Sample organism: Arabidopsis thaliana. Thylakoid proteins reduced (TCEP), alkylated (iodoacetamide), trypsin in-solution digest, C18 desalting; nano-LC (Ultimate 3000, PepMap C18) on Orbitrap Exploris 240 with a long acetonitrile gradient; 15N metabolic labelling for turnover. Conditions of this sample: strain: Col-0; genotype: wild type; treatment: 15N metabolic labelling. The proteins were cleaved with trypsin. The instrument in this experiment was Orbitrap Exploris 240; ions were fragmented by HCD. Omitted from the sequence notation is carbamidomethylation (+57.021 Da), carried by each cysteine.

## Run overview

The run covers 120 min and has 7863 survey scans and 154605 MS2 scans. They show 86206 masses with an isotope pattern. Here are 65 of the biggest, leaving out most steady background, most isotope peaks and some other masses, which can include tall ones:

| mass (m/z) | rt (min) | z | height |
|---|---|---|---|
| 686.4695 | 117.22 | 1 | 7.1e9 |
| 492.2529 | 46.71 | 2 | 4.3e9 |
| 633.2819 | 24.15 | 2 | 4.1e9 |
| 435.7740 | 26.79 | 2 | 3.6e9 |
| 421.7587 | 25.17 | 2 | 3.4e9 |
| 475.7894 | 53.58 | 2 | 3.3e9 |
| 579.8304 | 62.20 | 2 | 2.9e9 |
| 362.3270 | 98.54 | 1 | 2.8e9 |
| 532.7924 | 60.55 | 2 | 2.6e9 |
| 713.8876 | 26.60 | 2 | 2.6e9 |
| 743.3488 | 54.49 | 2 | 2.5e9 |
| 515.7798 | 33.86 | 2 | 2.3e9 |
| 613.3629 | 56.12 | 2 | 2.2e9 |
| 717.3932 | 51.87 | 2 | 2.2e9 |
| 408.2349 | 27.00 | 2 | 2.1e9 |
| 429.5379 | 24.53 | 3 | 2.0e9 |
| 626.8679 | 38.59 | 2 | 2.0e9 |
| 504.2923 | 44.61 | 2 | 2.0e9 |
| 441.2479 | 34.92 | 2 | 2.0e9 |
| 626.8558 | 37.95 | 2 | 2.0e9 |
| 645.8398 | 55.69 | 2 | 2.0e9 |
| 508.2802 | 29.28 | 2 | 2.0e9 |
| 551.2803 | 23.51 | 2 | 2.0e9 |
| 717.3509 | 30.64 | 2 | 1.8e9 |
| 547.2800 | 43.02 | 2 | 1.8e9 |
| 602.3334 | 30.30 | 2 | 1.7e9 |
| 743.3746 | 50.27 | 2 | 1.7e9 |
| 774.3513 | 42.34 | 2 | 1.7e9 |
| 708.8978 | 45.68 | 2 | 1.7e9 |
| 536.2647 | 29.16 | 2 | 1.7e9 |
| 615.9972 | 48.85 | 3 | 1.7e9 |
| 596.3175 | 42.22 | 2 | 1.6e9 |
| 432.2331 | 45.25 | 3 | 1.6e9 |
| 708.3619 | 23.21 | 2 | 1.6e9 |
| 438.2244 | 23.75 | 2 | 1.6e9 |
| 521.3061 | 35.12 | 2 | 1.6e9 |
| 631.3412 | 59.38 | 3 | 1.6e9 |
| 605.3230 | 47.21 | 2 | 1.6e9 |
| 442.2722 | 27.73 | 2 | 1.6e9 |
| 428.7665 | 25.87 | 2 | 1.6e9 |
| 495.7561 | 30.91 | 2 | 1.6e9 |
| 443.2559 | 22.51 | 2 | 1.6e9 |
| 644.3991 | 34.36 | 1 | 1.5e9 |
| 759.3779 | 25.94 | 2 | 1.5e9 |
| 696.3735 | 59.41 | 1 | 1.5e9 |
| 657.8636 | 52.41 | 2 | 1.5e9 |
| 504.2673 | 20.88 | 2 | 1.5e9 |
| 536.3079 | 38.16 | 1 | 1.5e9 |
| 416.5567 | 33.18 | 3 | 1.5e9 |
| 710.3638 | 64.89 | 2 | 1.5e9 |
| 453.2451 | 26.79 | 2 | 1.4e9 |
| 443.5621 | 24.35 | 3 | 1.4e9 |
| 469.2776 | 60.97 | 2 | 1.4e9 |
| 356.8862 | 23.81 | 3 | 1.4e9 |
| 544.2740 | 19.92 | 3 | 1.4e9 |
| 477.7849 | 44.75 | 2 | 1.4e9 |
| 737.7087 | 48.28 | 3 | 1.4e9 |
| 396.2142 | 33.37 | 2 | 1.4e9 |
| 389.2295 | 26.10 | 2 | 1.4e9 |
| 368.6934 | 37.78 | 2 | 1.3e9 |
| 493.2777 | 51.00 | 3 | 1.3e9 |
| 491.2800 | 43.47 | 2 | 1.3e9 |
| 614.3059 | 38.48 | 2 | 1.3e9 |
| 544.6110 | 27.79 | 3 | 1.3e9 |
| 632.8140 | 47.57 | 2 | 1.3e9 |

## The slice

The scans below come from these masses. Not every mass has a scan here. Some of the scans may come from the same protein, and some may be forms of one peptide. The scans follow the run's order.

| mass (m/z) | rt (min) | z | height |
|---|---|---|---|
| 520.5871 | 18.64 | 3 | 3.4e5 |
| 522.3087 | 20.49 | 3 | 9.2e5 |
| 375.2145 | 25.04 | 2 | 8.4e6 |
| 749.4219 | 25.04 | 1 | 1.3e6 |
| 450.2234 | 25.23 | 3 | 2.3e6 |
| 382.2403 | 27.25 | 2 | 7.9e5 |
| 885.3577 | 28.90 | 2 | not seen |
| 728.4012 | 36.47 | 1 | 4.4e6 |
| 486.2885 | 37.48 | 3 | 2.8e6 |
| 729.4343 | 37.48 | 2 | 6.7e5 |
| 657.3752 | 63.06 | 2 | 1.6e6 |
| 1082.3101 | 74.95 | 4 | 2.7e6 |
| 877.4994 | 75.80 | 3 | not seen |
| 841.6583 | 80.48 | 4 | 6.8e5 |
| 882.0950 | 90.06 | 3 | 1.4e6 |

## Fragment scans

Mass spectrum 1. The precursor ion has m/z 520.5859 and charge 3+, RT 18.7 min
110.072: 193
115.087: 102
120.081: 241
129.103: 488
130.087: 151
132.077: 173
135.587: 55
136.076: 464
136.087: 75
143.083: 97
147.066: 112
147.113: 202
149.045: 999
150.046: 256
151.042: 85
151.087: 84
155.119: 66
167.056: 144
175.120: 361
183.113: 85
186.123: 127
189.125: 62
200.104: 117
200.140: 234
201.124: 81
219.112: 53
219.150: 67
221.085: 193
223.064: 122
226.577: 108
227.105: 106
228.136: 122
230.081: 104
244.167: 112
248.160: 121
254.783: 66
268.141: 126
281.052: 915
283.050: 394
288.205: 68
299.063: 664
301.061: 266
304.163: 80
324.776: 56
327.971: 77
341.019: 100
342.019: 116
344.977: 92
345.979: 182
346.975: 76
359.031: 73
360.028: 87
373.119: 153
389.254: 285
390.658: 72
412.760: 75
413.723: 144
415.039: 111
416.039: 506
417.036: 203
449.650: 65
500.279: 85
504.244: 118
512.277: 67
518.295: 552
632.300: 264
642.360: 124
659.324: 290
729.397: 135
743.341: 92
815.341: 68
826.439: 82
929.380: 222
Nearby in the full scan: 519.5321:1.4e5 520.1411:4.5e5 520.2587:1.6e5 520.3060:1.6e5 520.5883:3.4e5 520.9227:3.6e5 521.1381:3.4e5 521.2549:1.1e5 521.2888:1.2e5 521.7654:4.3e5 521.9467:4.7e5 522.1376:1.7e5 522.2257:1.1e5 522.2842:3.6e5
Explained peaks: 175.120: y1, 288.205: y2, 389.254: y3, 518.295: y4, 659.324: y11²⁺, 815.341: b7, 929.380: b8, 186.123: y3-H2O²⁺, 500.279: y4-H2O
Best match: NQGREDDNIETIR
Conf.: good

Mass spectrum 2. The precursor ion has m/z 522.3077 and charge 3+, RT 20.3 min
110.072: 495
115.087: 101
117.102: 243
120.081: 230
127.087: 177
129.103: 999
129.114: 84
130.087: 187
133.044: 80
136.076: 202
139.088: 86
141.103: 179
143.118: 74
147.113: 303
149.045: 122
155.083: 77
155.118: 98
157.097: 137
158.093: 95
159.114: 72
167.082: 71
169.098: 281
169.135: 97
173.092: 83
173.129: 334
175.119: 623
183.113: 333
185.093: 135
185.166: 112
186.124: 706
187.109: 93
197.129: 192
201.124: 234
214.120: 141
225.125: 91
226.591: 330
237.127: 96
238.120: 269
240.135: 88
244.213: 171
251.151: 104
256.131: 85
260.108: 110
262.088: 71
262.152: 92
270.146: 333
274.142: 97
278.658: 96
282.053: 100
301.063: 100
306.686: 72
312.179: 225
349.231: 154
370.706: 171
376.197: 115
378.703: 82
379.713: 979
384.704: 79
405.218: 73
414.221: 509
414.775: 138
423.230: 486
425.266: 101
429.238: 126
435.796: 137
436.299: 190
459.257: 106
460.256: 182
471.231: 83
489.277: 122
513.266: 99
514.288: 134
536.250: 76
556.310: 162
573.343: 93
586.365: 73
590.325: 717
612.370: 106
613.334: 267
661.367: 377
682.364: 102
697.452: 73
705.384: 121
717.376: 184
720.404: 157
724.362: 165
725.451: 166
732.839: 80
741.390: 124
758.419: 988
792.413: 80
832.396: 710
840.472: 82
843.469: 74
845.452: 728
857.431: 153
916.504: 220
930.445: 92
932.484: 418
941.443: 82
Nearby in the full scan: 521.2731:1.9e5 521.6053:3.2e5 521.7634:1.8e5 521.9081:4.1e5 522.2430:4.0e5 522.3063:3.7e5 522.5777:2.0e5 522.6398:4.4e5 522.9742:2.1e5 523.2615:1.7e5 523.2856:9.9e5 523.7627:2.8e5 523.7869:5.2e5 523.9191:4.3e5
Explained peaks: 147.113: y1, 459.257: y5, 556.310: y6, 278.658: y6²⁺, 613.334: y7, 741.390: y8, 612.370: b5, 306.686: b5²⁺, 725.451: b6, 129.103: y1-H2O, 130.087: y1-NH3, 186.124: y2-H2O, 187.109: y2-NH3, 173.092: y4-NH3²⁺, 270.146: y6-NH3²⁺, 724.362: y8-NH3, 697.452: a6, 129.114: R immonium
Best match: KRPVMIVQGPPGTGK
Conf.: good
Further peaks fit a co-eluting peptide: LSSPATLNSR/2 at m/z 523.29, with 175.119: y1, 201.124: b2, 262.152: y2, 376.197: y3, 489.277: y4, 590.325: y5, 661.367: y6, 758.419: y7, 845.452: y8, 932.484: y9

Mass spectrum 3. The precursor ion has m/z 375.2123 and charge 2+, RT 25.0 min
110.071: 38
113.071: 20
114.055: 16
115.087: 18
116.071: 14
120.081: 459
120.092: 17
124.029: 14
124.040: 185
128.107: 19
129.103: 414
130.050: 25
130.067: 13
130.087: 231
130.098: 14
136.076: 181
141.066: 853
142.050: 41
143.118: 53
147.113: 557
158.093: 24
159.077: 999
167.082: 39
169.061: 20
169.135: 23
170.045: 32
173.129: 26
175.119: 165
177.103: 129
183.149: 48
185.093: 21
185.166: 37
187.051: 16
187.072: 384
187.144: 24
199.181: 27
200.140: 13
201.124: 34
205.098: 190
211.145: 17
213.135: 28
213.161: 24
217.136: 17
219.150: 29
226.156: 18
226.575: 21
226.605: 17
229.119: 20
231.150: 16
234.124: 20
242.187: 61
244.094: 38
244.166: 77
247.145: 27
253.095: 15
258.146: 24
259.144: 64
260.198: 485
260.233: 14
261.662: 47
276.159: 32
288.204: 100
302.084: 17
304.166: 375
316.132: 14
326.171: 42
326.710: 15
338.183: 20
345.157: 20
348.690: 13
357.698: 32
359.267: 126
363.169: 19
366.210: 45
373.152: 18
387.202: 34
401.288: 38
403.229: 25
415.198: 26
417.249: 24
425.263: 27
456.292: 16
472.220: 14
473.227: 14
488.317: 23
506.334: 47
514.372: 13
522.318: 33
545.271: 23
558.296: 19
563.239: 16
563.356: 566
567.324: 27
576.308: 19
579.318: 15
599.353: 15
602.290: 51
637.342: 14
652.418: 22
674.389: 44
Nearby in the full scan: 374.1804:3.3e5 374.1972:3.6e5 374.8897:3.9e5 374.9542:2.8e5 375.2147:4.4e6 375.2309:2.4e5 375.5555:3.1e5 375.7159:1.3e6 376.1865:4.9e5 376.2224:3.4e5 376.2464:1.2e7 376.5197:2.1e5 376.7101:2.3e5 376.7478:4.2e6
Explained peaks: 147.113: y1, 260.198: y2, 359.267: y3, 506.334: y4, 563.356: y5, 187.072: b2, 244.094: b3, 129.103: y1-H2O, 130.087: y1-NH3, 242.187: y2-H2O, 674.389: y6-H2O, 169.061: b2-H2O, 373.152: b4-H2O, 472.220: b5-H2O, 159.077: a2, 366.210: parent-H2O²⁺, 177.103: internal GF-CO, 185.166: internal VL-CO, 205.098: internal GF, 213.161: internal VL, 219.150: internal FV-CO, 247.145: internal FV, 304.166: internal GFV, 417.249: internal GFVL, 120.081: F immonium
Best match: GEGFVLK
Conf.: firm

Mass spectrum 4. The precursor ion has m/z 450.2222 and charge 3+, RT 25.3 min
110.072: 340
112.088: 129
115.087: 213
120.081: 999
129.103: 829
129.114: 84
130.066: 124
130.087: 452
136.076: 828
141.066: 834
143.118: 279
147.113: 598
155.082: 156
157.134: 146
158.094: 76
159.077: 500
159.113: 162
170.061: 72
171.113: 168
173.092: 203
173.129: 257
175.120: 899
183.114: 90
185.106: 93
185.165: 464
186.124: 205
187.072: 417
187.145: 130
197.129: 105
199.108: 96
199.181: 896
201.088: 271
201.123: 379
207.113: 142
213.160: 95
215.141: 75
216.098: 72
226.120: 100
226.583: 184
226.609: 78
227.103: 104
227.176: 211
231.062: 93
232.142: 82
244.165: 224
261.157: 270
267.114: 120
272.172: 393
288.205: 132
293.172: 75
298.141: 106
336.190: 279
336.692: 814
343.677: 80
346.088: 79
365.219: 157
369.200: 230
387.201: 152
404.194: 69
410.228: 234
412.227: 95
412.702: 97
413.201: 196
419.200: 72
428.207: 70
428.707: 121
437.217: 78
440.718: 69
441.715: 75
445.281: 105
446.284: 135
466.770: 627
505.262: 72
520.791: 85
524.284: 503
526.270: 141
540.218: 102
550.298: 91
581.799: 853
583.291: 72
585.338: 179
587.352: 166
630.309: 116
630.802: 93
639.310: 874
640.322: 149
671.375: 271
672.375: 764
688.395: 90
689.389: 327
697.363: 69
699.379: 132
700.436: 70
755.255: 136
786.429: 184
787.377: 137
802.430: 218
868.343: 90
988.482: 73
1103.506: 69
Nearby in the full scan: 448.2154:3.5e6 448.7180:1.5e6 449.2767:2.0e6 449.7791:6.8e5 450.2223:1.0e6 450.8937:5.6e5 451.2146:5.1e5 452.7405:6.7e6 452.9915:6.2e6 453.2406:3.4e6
Explained peaks: 175.120: y1, 387.201: y3, 410.228: y6²⁺, 466.770: y7²⁺, 524.284: y8²⁺, 581.799: y9²⁺, 639.310: y10²⁺, 187.072: b2, 158.094: y1-NH3, 526.270: y4-NH3, 802.430: y6-NH3, 630.309: y10-H2O²⁺, 630.802: y10-NH3²⁺, 159.077: a2, 346.088: internal DDD, 112.088: R-NH3 immonium, 129.114: R immonium, 136.076: Y immonium
Best match: ADDDIYLRPDR
Conf.: firm

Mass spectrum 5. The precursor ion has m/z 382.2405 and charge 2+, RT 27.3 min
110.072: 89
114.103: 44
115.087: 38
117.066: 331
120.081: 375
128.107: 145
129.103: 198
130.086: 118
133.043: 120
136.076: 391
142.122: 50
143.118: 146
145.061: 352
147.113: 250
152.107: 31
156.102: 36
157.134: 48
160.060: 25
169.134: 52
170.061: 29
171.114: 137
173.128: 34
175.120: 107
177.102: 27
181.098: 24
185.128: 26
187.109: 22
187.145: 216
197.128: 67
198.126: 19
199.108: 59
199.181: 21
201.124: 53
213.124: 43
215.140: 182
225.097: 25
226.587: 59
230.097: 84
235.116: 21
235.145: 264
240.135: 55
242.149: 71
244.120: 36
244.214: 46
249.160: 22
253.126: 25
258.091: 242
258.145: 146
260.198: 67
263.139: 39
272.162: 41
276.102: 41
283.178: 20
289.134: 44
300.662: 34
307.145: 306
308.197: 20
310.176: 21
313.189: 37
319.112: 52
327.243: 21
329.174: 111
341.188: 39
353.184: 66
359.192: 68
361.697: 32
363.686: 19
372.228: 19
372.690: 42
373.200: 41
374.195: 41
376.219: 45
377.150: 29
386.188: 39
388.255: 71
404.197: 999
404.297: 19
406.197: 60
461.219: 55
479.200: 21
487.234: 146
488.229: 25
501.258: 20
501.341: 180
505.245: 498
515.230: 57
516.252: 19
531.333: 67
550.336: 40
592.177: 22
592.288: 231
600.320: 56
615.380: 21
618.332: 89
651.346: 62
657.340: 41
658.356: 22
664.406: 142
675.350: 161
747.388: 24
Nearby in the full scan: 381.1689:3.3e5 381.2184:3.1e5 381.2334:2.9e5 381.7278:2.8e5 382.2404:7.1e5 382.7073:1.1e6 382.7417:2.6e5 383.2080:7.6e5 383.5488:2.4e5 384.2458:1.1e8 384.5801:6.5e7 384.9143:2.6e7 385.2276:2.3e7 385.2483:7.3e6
Explained peaks: 147.113: y1, 260.198: y2, 388.255: y4, 501.341: y5, 664.406: y6, 263.139: b2, 376.219: b3, 129.103: y1-H2O, 130.086: y1-NH3, 235.145: a2, 136.076: Y immonium
Best match: VYLGALK
Conf.: good

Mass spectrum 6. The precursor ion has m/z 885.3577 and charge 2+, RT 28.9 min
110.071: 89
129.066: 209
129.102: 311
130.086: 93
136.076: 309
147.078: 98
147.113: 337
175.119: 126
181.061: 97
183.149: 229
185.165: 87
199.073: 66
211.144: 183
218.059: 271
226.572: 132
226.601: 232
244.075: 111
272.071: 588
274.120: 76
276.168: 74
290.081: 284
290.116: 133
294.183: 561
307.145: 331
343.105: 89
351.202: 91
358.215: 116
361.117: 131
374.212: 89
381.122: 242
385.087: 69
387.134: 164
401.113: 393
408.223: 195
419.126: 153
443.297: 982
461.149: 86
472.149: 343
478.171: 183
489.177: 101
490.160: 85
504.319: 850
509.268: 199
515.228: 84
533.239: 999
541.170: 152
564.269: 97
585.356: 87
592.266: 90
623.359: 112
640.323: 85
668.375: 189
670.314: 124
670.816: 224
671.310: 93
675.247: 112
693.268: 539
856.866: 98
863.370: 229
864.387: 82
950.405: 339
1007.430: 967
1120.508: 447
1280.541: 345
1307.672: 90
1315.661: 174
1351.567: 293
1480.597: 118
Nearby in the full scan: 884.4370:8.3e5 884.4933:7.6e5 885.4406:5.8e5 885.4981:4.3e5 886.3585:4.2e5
Explained peaks: 147.113: y1, 307.145: y2, 533.239: y4, 693.268: y5, 863.370: y7, 950.405: y8, 1007.430: y9, 1120.508: y10, 1280.541: y11, 1351.567: y12, 290.081: b2, 419.126: b3, 490.160: b4, 129.102: y1-H2O, 130.086: y1-NH3, 290.116: y2-NH3, 515.228: y4-H2O, 675.247: y5-H2O, 272.071: b2-H2O, 401.113: b3-H2O, 472.149: b4-H2O, 274.120: internal CL, 343.105: internal CEA-H2O, 361.117: internal CEA, 387.134: internal CPE
Best match: ECEACLGSGICPECK
Conf.: firm

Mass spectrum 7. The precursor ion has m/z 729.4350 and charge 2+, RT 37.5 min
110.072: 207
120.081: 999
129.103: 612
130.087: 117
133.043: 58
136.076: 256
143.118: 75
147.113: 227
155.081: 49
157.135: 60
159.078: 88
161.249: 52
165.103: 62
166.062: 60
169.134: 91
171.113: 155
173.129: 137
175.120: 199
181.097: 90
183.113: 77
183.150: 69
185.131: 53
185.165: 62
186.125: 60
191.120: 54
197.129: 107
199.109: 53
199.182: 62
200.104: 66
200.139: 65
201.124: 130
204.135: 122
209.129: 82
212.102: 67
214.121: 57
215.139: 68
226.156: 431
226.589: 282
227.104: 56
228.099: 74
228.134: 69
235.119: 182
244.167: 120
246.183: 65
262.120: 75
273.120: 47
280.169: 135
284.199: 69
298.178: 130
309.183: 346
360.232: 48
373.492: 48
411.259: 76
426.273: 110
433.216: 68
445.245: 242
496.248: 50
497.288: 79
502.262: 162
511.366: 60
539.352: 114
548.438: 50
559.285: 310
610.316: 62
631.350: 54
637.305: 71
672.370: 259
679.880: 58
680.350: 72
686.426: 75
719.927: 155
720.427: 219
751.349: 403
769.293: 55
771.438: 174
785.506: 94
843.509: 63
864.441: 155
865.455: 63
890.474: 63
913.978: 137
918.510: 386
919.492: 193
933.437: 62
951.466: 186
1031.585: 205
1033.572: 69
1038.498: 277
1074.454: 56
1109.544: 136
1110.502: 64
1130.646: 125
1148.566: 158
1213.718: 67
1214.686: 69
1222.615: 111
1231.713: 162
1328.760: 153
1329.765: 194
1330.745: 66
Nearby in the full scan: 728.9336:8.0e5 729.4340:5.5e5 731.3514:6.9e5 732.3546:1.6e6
Explained peaks: 147.113: y1, 204.135: y2, 445.245: y5, 502.262: y6, 559.285: y7, 672.370: y8, 771.438: y9, 918.510: y10, 1031.585: y11, 1130.646: y12, 1231.713: y13, 1328.760: y14, 226.156: b2, 426.273: b4, 539.352: b5, 686.426: b6, 785.506: b7, 129.103: y1-H2O, 130.087: y1-NH3, 186.125: y2-H2O, 1214.686: y13-NH3, 209.129: b2-NH3, 719.927: parent-H2O²⁺, 720.427: parent-NH3²⁺, 212.102: internal GGP, 228.134: internal LGG, 280.169: internal PTV-H2O, 298.178: internal PTV, 360.232: internal VIF, 411.259: internal PTVI, 120.081: F immonium, 1329.765: y14 M+1
Best match: KPTVIFVLGGPGSGK picked at isotope +1
Conf.: firm

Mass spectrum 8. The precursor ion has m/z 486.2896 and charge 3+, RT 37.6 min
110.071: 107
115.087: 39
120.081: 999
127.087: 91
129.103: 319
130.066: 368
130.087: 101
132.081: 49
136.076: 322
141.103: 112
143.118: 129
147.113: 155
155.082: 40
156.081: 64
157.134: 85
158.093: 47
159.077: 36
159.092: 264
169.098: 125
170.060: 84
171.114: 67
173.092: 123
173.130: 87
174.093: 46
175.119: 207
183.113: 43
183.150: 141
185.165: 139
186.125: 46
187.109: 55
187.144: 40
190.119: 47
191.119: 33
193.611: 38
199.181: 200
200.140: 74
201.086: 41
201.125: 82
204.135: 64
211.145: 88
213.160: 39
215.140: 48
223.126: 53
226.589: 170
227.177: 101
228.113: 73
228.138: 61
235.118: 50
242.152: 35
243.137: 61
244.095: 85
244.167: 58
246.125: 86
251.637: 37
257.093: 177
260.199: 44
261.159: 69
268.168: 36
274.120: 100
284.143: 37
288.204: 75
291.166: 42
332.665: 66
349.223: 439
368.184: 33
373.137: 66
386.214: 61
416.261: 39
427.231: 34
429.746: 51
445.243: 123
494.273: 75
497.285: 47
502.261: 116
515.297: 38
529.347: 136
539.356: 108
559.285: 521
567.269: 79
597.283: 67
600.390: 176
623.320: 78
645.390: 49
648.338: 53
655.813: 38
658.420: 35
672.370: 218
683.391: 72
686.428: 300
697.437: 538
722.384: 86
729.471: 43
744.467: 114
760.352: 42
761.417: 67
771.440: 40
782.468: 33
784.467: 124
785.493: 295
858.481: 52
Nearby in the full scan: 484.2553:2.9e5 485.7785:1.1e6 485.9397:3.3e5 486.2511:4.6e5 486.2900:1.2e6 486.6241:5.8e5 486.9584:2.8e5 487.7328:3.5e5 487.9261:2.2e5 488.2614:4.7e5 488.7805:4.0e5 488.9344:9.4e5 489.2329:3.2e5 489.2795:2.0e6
Explained peaks: 147.113: y1, 204.135: y2, 291.166: y3, 445.243: y5, 223.126: y5²⁺, 502.261: y6, 251.637: y6²⁺, 559.285: y7, 672.370: y8, 771.440: y9, 539.356: b5, 686.428: b6, 785.493: b7, 129.103: y1-H2O, 130.087: y1-NH3, 186.125: y2-H2O, 187.109: y2-NH3, 427.231: y5-H2O, 120.081: F immonium
Best match: KPTVIFVLGGPGSGK
Conf.: firm

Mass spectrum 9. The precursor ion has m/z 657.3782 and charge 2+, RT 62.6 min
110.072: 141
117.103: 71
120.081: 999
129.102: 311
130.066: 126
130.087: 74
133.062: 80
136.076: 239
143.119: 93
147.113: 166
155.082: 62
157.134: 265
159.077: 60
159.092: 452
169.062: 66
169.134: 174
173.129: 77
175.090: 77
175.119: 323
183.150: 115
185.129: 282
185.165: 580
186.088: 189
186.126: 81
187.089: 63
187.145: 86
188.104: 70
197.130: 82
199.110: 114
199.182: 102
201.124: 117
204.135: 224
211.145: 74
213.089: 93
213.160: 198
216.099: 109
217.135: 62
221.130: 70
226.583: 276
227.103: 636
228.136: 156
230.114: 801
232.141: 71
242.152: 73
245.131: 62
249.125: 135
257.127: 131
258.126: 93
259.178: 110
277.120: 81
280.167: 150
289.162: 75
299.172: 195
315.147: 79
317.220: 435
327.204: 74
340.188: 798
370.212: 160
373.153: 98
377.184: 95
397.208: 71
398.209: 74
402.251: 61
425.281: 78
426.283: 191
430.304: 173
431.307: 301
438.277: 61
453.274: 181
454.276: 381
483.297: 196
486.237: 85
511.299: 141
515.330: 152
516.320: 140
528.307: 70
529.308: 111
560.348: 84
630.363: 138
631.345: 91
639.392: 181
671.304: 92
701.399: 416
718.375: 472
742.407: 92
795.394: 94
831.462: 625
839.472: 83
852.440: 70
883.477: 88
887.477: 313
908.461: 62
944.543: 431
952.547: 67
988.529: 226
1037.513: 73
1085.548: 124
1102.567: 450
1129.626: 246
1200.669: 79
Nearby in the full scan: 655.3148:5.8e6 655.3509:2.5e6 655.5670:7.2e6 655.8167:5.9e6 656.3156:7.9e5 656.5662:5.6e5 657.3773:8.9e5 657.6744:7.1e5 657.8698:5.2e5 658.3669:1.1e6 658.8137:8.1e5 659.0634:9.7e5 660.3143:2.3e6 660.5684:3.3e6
Explained peaks: 175.119: y1, 516.320: y4, 631.345: y5, 718.375: y6, 831.462: y7, 944.543: y8, 1129.626: y10, 1200.669: y11, 185.129: b2, 242.152: b3, 370.212: b4, 483.297: b5, 157.134: a2
Best match: LAGQLLSDLIDR
Conf.: firm
Further peaks fit a co-eluting peptide: VINTWADIINR/2 at m/z 657.87, with 213.160: b2, 289.162: y2, 327.204: b3, 402.251: y3, 515.330: y4, 630.363: y5, 701.399: y6, 887.477: y7, 988.529: y8, 1102.567: y9

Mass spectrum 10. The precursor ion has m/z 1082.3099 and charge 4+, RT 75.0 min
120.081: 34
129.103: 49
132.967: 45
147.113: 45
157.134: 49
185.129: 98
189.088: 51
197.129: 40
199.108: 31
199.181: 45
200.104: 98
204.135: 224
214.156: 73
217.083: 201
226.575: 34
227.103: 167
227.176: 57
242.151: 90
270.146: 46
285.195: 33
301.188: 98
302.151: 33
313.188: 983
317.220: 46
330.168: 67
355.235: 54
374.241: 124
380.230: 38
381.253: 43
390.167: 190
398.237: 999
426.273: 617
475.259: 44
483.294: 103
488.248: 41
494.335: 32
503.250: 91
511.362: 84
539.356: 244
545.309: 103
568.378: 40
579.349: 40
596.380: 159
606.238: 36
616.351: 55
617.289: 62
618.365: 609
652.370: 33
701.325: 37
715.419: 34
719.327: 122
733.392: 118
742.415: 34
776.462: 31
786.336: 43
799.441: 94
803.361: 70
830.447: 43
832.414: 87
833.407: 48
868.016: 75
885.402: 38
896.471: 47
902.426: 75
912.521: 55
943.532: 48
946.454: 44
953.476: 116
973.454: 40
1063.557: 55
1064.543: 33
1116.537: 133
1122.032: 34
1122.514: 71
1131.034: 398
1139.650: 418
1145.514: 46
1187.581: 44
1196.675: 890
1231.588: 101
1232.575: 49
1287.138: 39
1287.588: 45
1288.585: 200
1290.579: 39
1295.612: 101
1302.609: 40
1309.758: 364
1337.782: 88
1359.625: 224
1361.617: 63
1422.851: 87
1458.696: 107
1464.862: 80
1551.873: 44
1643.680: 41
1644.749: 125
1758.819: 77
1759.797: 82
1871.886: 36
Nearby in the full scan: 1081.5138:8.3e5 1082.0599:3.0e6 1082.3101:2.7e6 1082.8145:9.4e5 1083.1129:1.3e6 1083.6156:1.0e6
Explained peaks: 147.113: y1, 301.188: y3, 973.454: y9, 185.129: b2, 242.151: b3, 483.294: b5, 596.380: b6, 1287.138: b22²⁺, 129.103: y1-H2O, 579.349: b6-NH3, 1063.557: b18-NH3²⁺, 157.134: a2, 214.156: a3, 120.081: F immonium
Best match: LAGQLLSDLIDRNYFYLFDMPSFFTAKALNMCIPGGPK picked at isotope +2
Conf.: speculative

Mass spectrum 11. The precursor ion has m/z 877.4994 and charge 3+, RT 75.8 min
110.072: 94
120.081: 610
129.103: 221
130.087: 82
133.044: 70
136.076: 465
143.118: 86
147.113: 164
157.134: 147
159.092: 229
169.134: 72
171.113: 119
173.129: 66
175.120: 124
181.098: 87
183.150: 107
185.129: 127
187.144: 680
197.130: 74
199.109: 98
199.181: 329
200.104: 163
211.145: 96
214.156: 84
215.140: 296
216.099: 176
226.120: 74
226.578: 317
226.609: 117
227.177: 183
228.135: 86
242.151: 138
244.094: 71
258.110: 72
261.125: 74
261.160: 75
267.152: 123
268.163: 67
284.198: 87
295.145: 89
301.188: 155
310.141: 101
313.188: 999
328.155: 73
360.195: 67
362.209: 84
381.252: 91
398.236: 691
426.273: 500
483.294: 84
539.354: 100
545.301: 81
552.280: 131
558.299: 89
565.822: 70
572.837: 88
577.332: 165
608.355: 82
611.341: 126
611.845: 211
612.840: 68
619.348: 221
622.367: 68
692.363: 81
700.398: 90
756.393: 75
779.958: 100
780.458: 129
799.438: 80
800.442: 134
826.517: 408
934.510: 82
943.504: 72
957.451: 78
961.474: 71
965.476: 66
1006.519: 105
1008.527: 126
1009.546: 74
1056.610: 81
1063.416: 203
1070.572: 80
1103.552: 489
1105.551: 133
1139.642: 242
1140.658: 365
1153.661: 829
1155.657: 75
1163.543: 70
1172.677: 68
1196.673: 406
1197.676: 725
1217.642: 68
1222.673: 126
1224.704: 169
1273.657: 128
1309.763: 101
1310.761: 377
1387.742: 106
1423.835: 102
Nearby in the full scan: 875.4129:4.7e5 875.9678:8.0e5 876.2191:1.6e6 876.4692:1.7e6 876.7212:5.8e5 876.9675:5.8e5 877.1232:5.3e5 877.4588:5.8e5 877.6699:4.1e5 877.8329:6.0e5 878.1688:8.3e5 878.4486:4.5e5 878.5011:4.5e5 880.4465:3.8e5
Explained peaks: 175.120: y1, 826.517: y7, 1056.610: y9, 1153.661: y10, 577.332: y10²⁺, 1224.704: y11, 1387.742: y12, 211.145: b2, 700.398: b6, 1172.677: b10, 622.367: b11²⁺, 268.163: b5-H2O²⁺, 943.504: b8-NH3, 1155.657: b10-NH3, 183.150: a2, 284.198: internal VLA, 360.195: internal PYV, 120.081: F immonium, 136.076: Y immonium
Best match: LPVDKFPYVLAYAPTEPILVQTR
Conf.: good

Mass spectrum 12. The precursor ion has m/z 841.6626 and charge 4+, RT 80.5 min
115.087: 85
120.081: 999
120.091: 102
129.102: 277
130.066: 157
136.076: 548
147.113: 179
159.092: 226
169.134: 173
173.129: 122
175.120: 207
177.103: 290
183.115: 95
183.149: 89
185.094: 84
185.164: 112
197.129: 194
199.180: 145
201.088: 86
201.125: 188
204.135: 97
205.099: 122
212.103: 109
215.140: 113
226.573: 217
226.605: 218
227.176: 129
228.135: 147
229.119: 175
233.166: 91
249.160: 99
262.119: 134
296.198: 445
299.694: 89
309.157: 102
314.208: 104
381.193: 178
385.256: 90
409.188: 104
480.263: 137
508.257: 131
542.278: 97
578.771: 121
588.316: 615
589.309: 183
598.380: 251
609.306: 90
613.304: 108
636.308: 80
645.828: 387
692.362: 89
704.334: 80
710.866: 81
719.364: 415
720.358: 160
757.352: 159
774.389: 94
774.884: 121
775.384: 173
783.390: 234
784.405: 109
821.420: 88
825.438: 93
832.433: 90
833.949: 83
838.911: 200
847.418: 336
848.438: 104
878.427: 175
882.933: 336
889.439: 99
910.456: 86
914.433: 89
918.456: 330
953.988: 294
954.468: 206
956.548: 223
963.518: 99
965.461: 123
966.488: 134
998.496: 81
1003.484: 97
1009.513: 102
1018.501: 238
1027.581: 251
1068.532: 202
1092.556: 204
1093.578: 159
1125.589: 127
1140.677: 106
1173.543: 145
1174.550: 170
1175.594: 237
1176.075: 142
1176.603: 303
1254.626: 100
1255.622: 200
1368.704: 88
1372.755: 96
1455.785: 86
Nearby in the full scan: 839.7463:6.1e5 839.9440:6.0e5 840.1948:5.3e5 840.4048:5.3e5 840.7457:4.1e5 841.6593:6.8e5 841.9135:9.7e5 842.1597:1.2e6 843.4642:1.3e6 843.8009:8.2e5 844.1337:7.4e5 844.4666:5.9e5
Explained peaks: 175.120: y1, 385.256: y3, 598.380: y5, 299.694: y5²⁺, 588.316: y10²⁺, 645.828: y11²⁺, 719.364: y12²⁺, 783.390: y13²⁺, 847.418: y14²⁺, 882.933: y15²⁺, 918.456: y16²⁺, 953.988: y17²⁺, 1018.501: y18²⁺, 1176.075: y21²⁺, 205.099: b2, 262.119: b3, 409.188: b4, 508.257: b5, 609.306: b6, 774.389: y13-H2O²⁺, 774.884: y13-NH3²⁺, 838.911: y14-NH3²⁺, 177.103: a2, 381.193: a4, 480.263: a5, 173.129: internal VT-CO, 183.115: internal VT-H2O, 201.088: internal EA, 201.125: internal VT, 229.119: internal EV, 120.081: F immonium, 136.076: Y immonium, 775.384: y13-NH3²⁺ M+1
Best match: GFGFVTMSSVSEVEAAAQQFN(+0.98)GYELDGRPLR
Conf.: good

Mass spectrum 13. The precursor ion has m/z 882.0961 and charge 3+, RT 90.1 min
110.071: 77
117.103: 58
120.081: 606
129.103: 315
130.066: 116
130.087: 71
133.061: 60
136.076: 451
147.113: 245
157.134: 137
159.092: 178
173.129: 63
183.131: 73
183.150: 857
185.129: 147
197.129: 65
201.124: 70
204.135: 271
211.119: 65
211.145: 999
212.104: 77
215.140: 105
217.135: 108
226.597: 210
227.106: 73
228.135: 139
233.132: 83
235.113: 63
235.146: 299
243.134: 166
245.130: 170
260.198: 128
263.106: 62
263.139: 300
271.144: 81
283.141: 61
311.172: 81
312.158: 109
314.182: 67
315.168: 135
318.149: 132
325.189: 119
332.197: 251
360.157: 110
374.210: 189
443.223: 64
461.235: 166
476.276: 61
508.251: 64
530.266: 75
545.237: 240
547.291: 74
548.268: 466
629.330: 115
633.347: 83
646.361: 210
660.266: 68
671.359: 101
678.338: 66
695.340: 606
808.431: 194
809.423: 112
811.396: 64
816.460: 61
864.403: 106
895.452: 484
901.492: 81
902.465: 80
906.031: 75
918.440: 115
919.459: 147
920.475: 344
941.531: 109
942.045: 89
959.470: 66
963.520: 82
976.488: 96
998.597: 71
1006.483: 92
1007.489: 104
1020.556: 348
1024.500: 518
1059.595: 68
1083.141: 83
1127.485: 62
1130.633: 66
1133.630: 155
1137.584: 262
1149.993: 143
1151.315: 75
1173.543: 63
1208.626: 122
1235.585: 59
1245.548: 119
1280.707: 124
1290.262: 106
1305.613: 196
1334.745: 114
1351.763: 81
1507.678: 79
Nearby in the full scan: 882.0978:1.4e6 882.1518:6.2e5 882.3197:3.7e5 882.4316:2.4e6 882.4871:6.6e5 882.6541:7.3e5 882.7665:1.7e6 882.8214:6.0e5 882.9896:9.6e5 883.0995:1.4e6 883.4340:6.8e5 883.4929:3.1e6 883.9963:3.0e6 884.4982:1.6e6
Explained peaks: 147.113: y1, 204.135: y2, 332.197: y3, 461.235: y4, 548.268: y5, 695.340: y6, 808.431: y7, 895.452: y8, 1024.500: y9, 1137.584: y10, 1208.626: y11, 263.139: b2, 646.361: b6, 919.459: b8, 976.488: b9, 1305.613: b12, 1507.678: b14, 129.103: y1-H2O, 130.087: y1-NH3, 314.182: y3-H2O, 315.168: y3-NH3, 443.223: y4-H2O, 530.266: y5-H2O, 1006.483: y9-H2O, 245.130: b2-H2O, 629.330: b6-NH3, 959.470: b9-NH3, 1173.543: b11-NH3, 235.146: a2, 157.134: internal AL-CO, 173.129: internal LS-CO, 185.129: internal AL, 201.124: internal LS, 215.140: internal LE-CO, 228.135: internal NL, 243.134: internal LE, 120.081: F immonium, 136.076: Y immonium, 159.092: W immonium, 1007.489: y9-H2O M+1
Best match: VYVGNLSWGVDDMALESLFSEQGK
Conf.: firm

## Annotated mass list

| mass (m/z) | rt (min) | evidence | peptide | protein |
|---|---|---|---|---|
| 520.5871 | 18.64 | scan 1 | NQGREDDNIETIR | UMK3 |
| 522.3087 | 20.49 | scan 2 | KRPVMIVQGPPGTGK | Helicase ATP-binding domain-containing protein (A0A178UJD5) |
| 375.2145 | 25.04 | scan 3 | GEGFVLK | AT3G45050 protein (B9DG54) |
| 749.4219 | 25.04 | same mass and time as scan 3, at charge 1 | GEGFVLK | AT3G45050 protein (B9DG54) |
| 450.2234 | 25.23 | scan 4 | ADDDIYLRPDR | B3GALT13 (or a close relative) |
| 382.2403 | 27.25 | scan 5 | VYLGALK | PRP8A (or a close relative) |
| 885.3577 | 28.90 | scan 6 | ECEACLGSGICPECK | AT3G45050 protein (B9DG54) |
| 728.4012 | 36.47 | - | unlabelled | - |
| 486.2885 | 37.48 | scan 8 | KPTVIFVLGGPGSGK | UMK3 |
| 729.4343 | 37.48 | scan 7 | KPTVIFVLGGPGSGK picked at isotope +1 | UMK3 |
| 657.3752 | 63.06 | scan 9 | LAGQLLSDLIDR | PRP8A |
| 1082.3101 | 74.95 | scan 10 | LAGQLLSDLIDRNYFYLFDMPSFFTAKALNMCIPGGPK picked at isotope +2 (only a guess) | PRP8A, if the peptide is right |
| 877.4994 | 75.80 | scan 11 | LPVDKFPYVLAYAPTEPILVQTR | CCB3 |
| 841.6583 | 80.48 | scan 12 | GFGFVTMSSVSEVEAAAQQFN(+0.98)GYELDGRPLR | CP29B |
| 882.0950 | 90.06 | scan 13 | VYVGNLSWGVDDMALESLFSEQGK | CP29B |

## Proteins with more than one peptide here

- Scans 1, 7 and 8: 2 peptides of UMP-CMP kinase 3 (UMK3, O04905). These scans cover residues 13-27 and 138-150 of its 202 residues.
- Scans 3 and 6: 2 peptides of AT3G45050 protein (At3g45050, B9DG54). These scans cover residues 85-106 of its 158 residues.
- Scans 5 and 9: 2 peptides of Pre-mRNA-processing-splicing factor 8A (PRP8A, Q9SSD2). These scans cover residues 111-117 and 264-275 of its 2359 residues. 1 of the peptides could also come from a close relative. Scan 10 may belong here too.
- Scans 12 and 13: 2 peptides of RNA-binding protein CP29B, chloroplastic (CP29B, Q9ZUU4). These scans cover residues 133-163 and 206-229 of its 289 residues.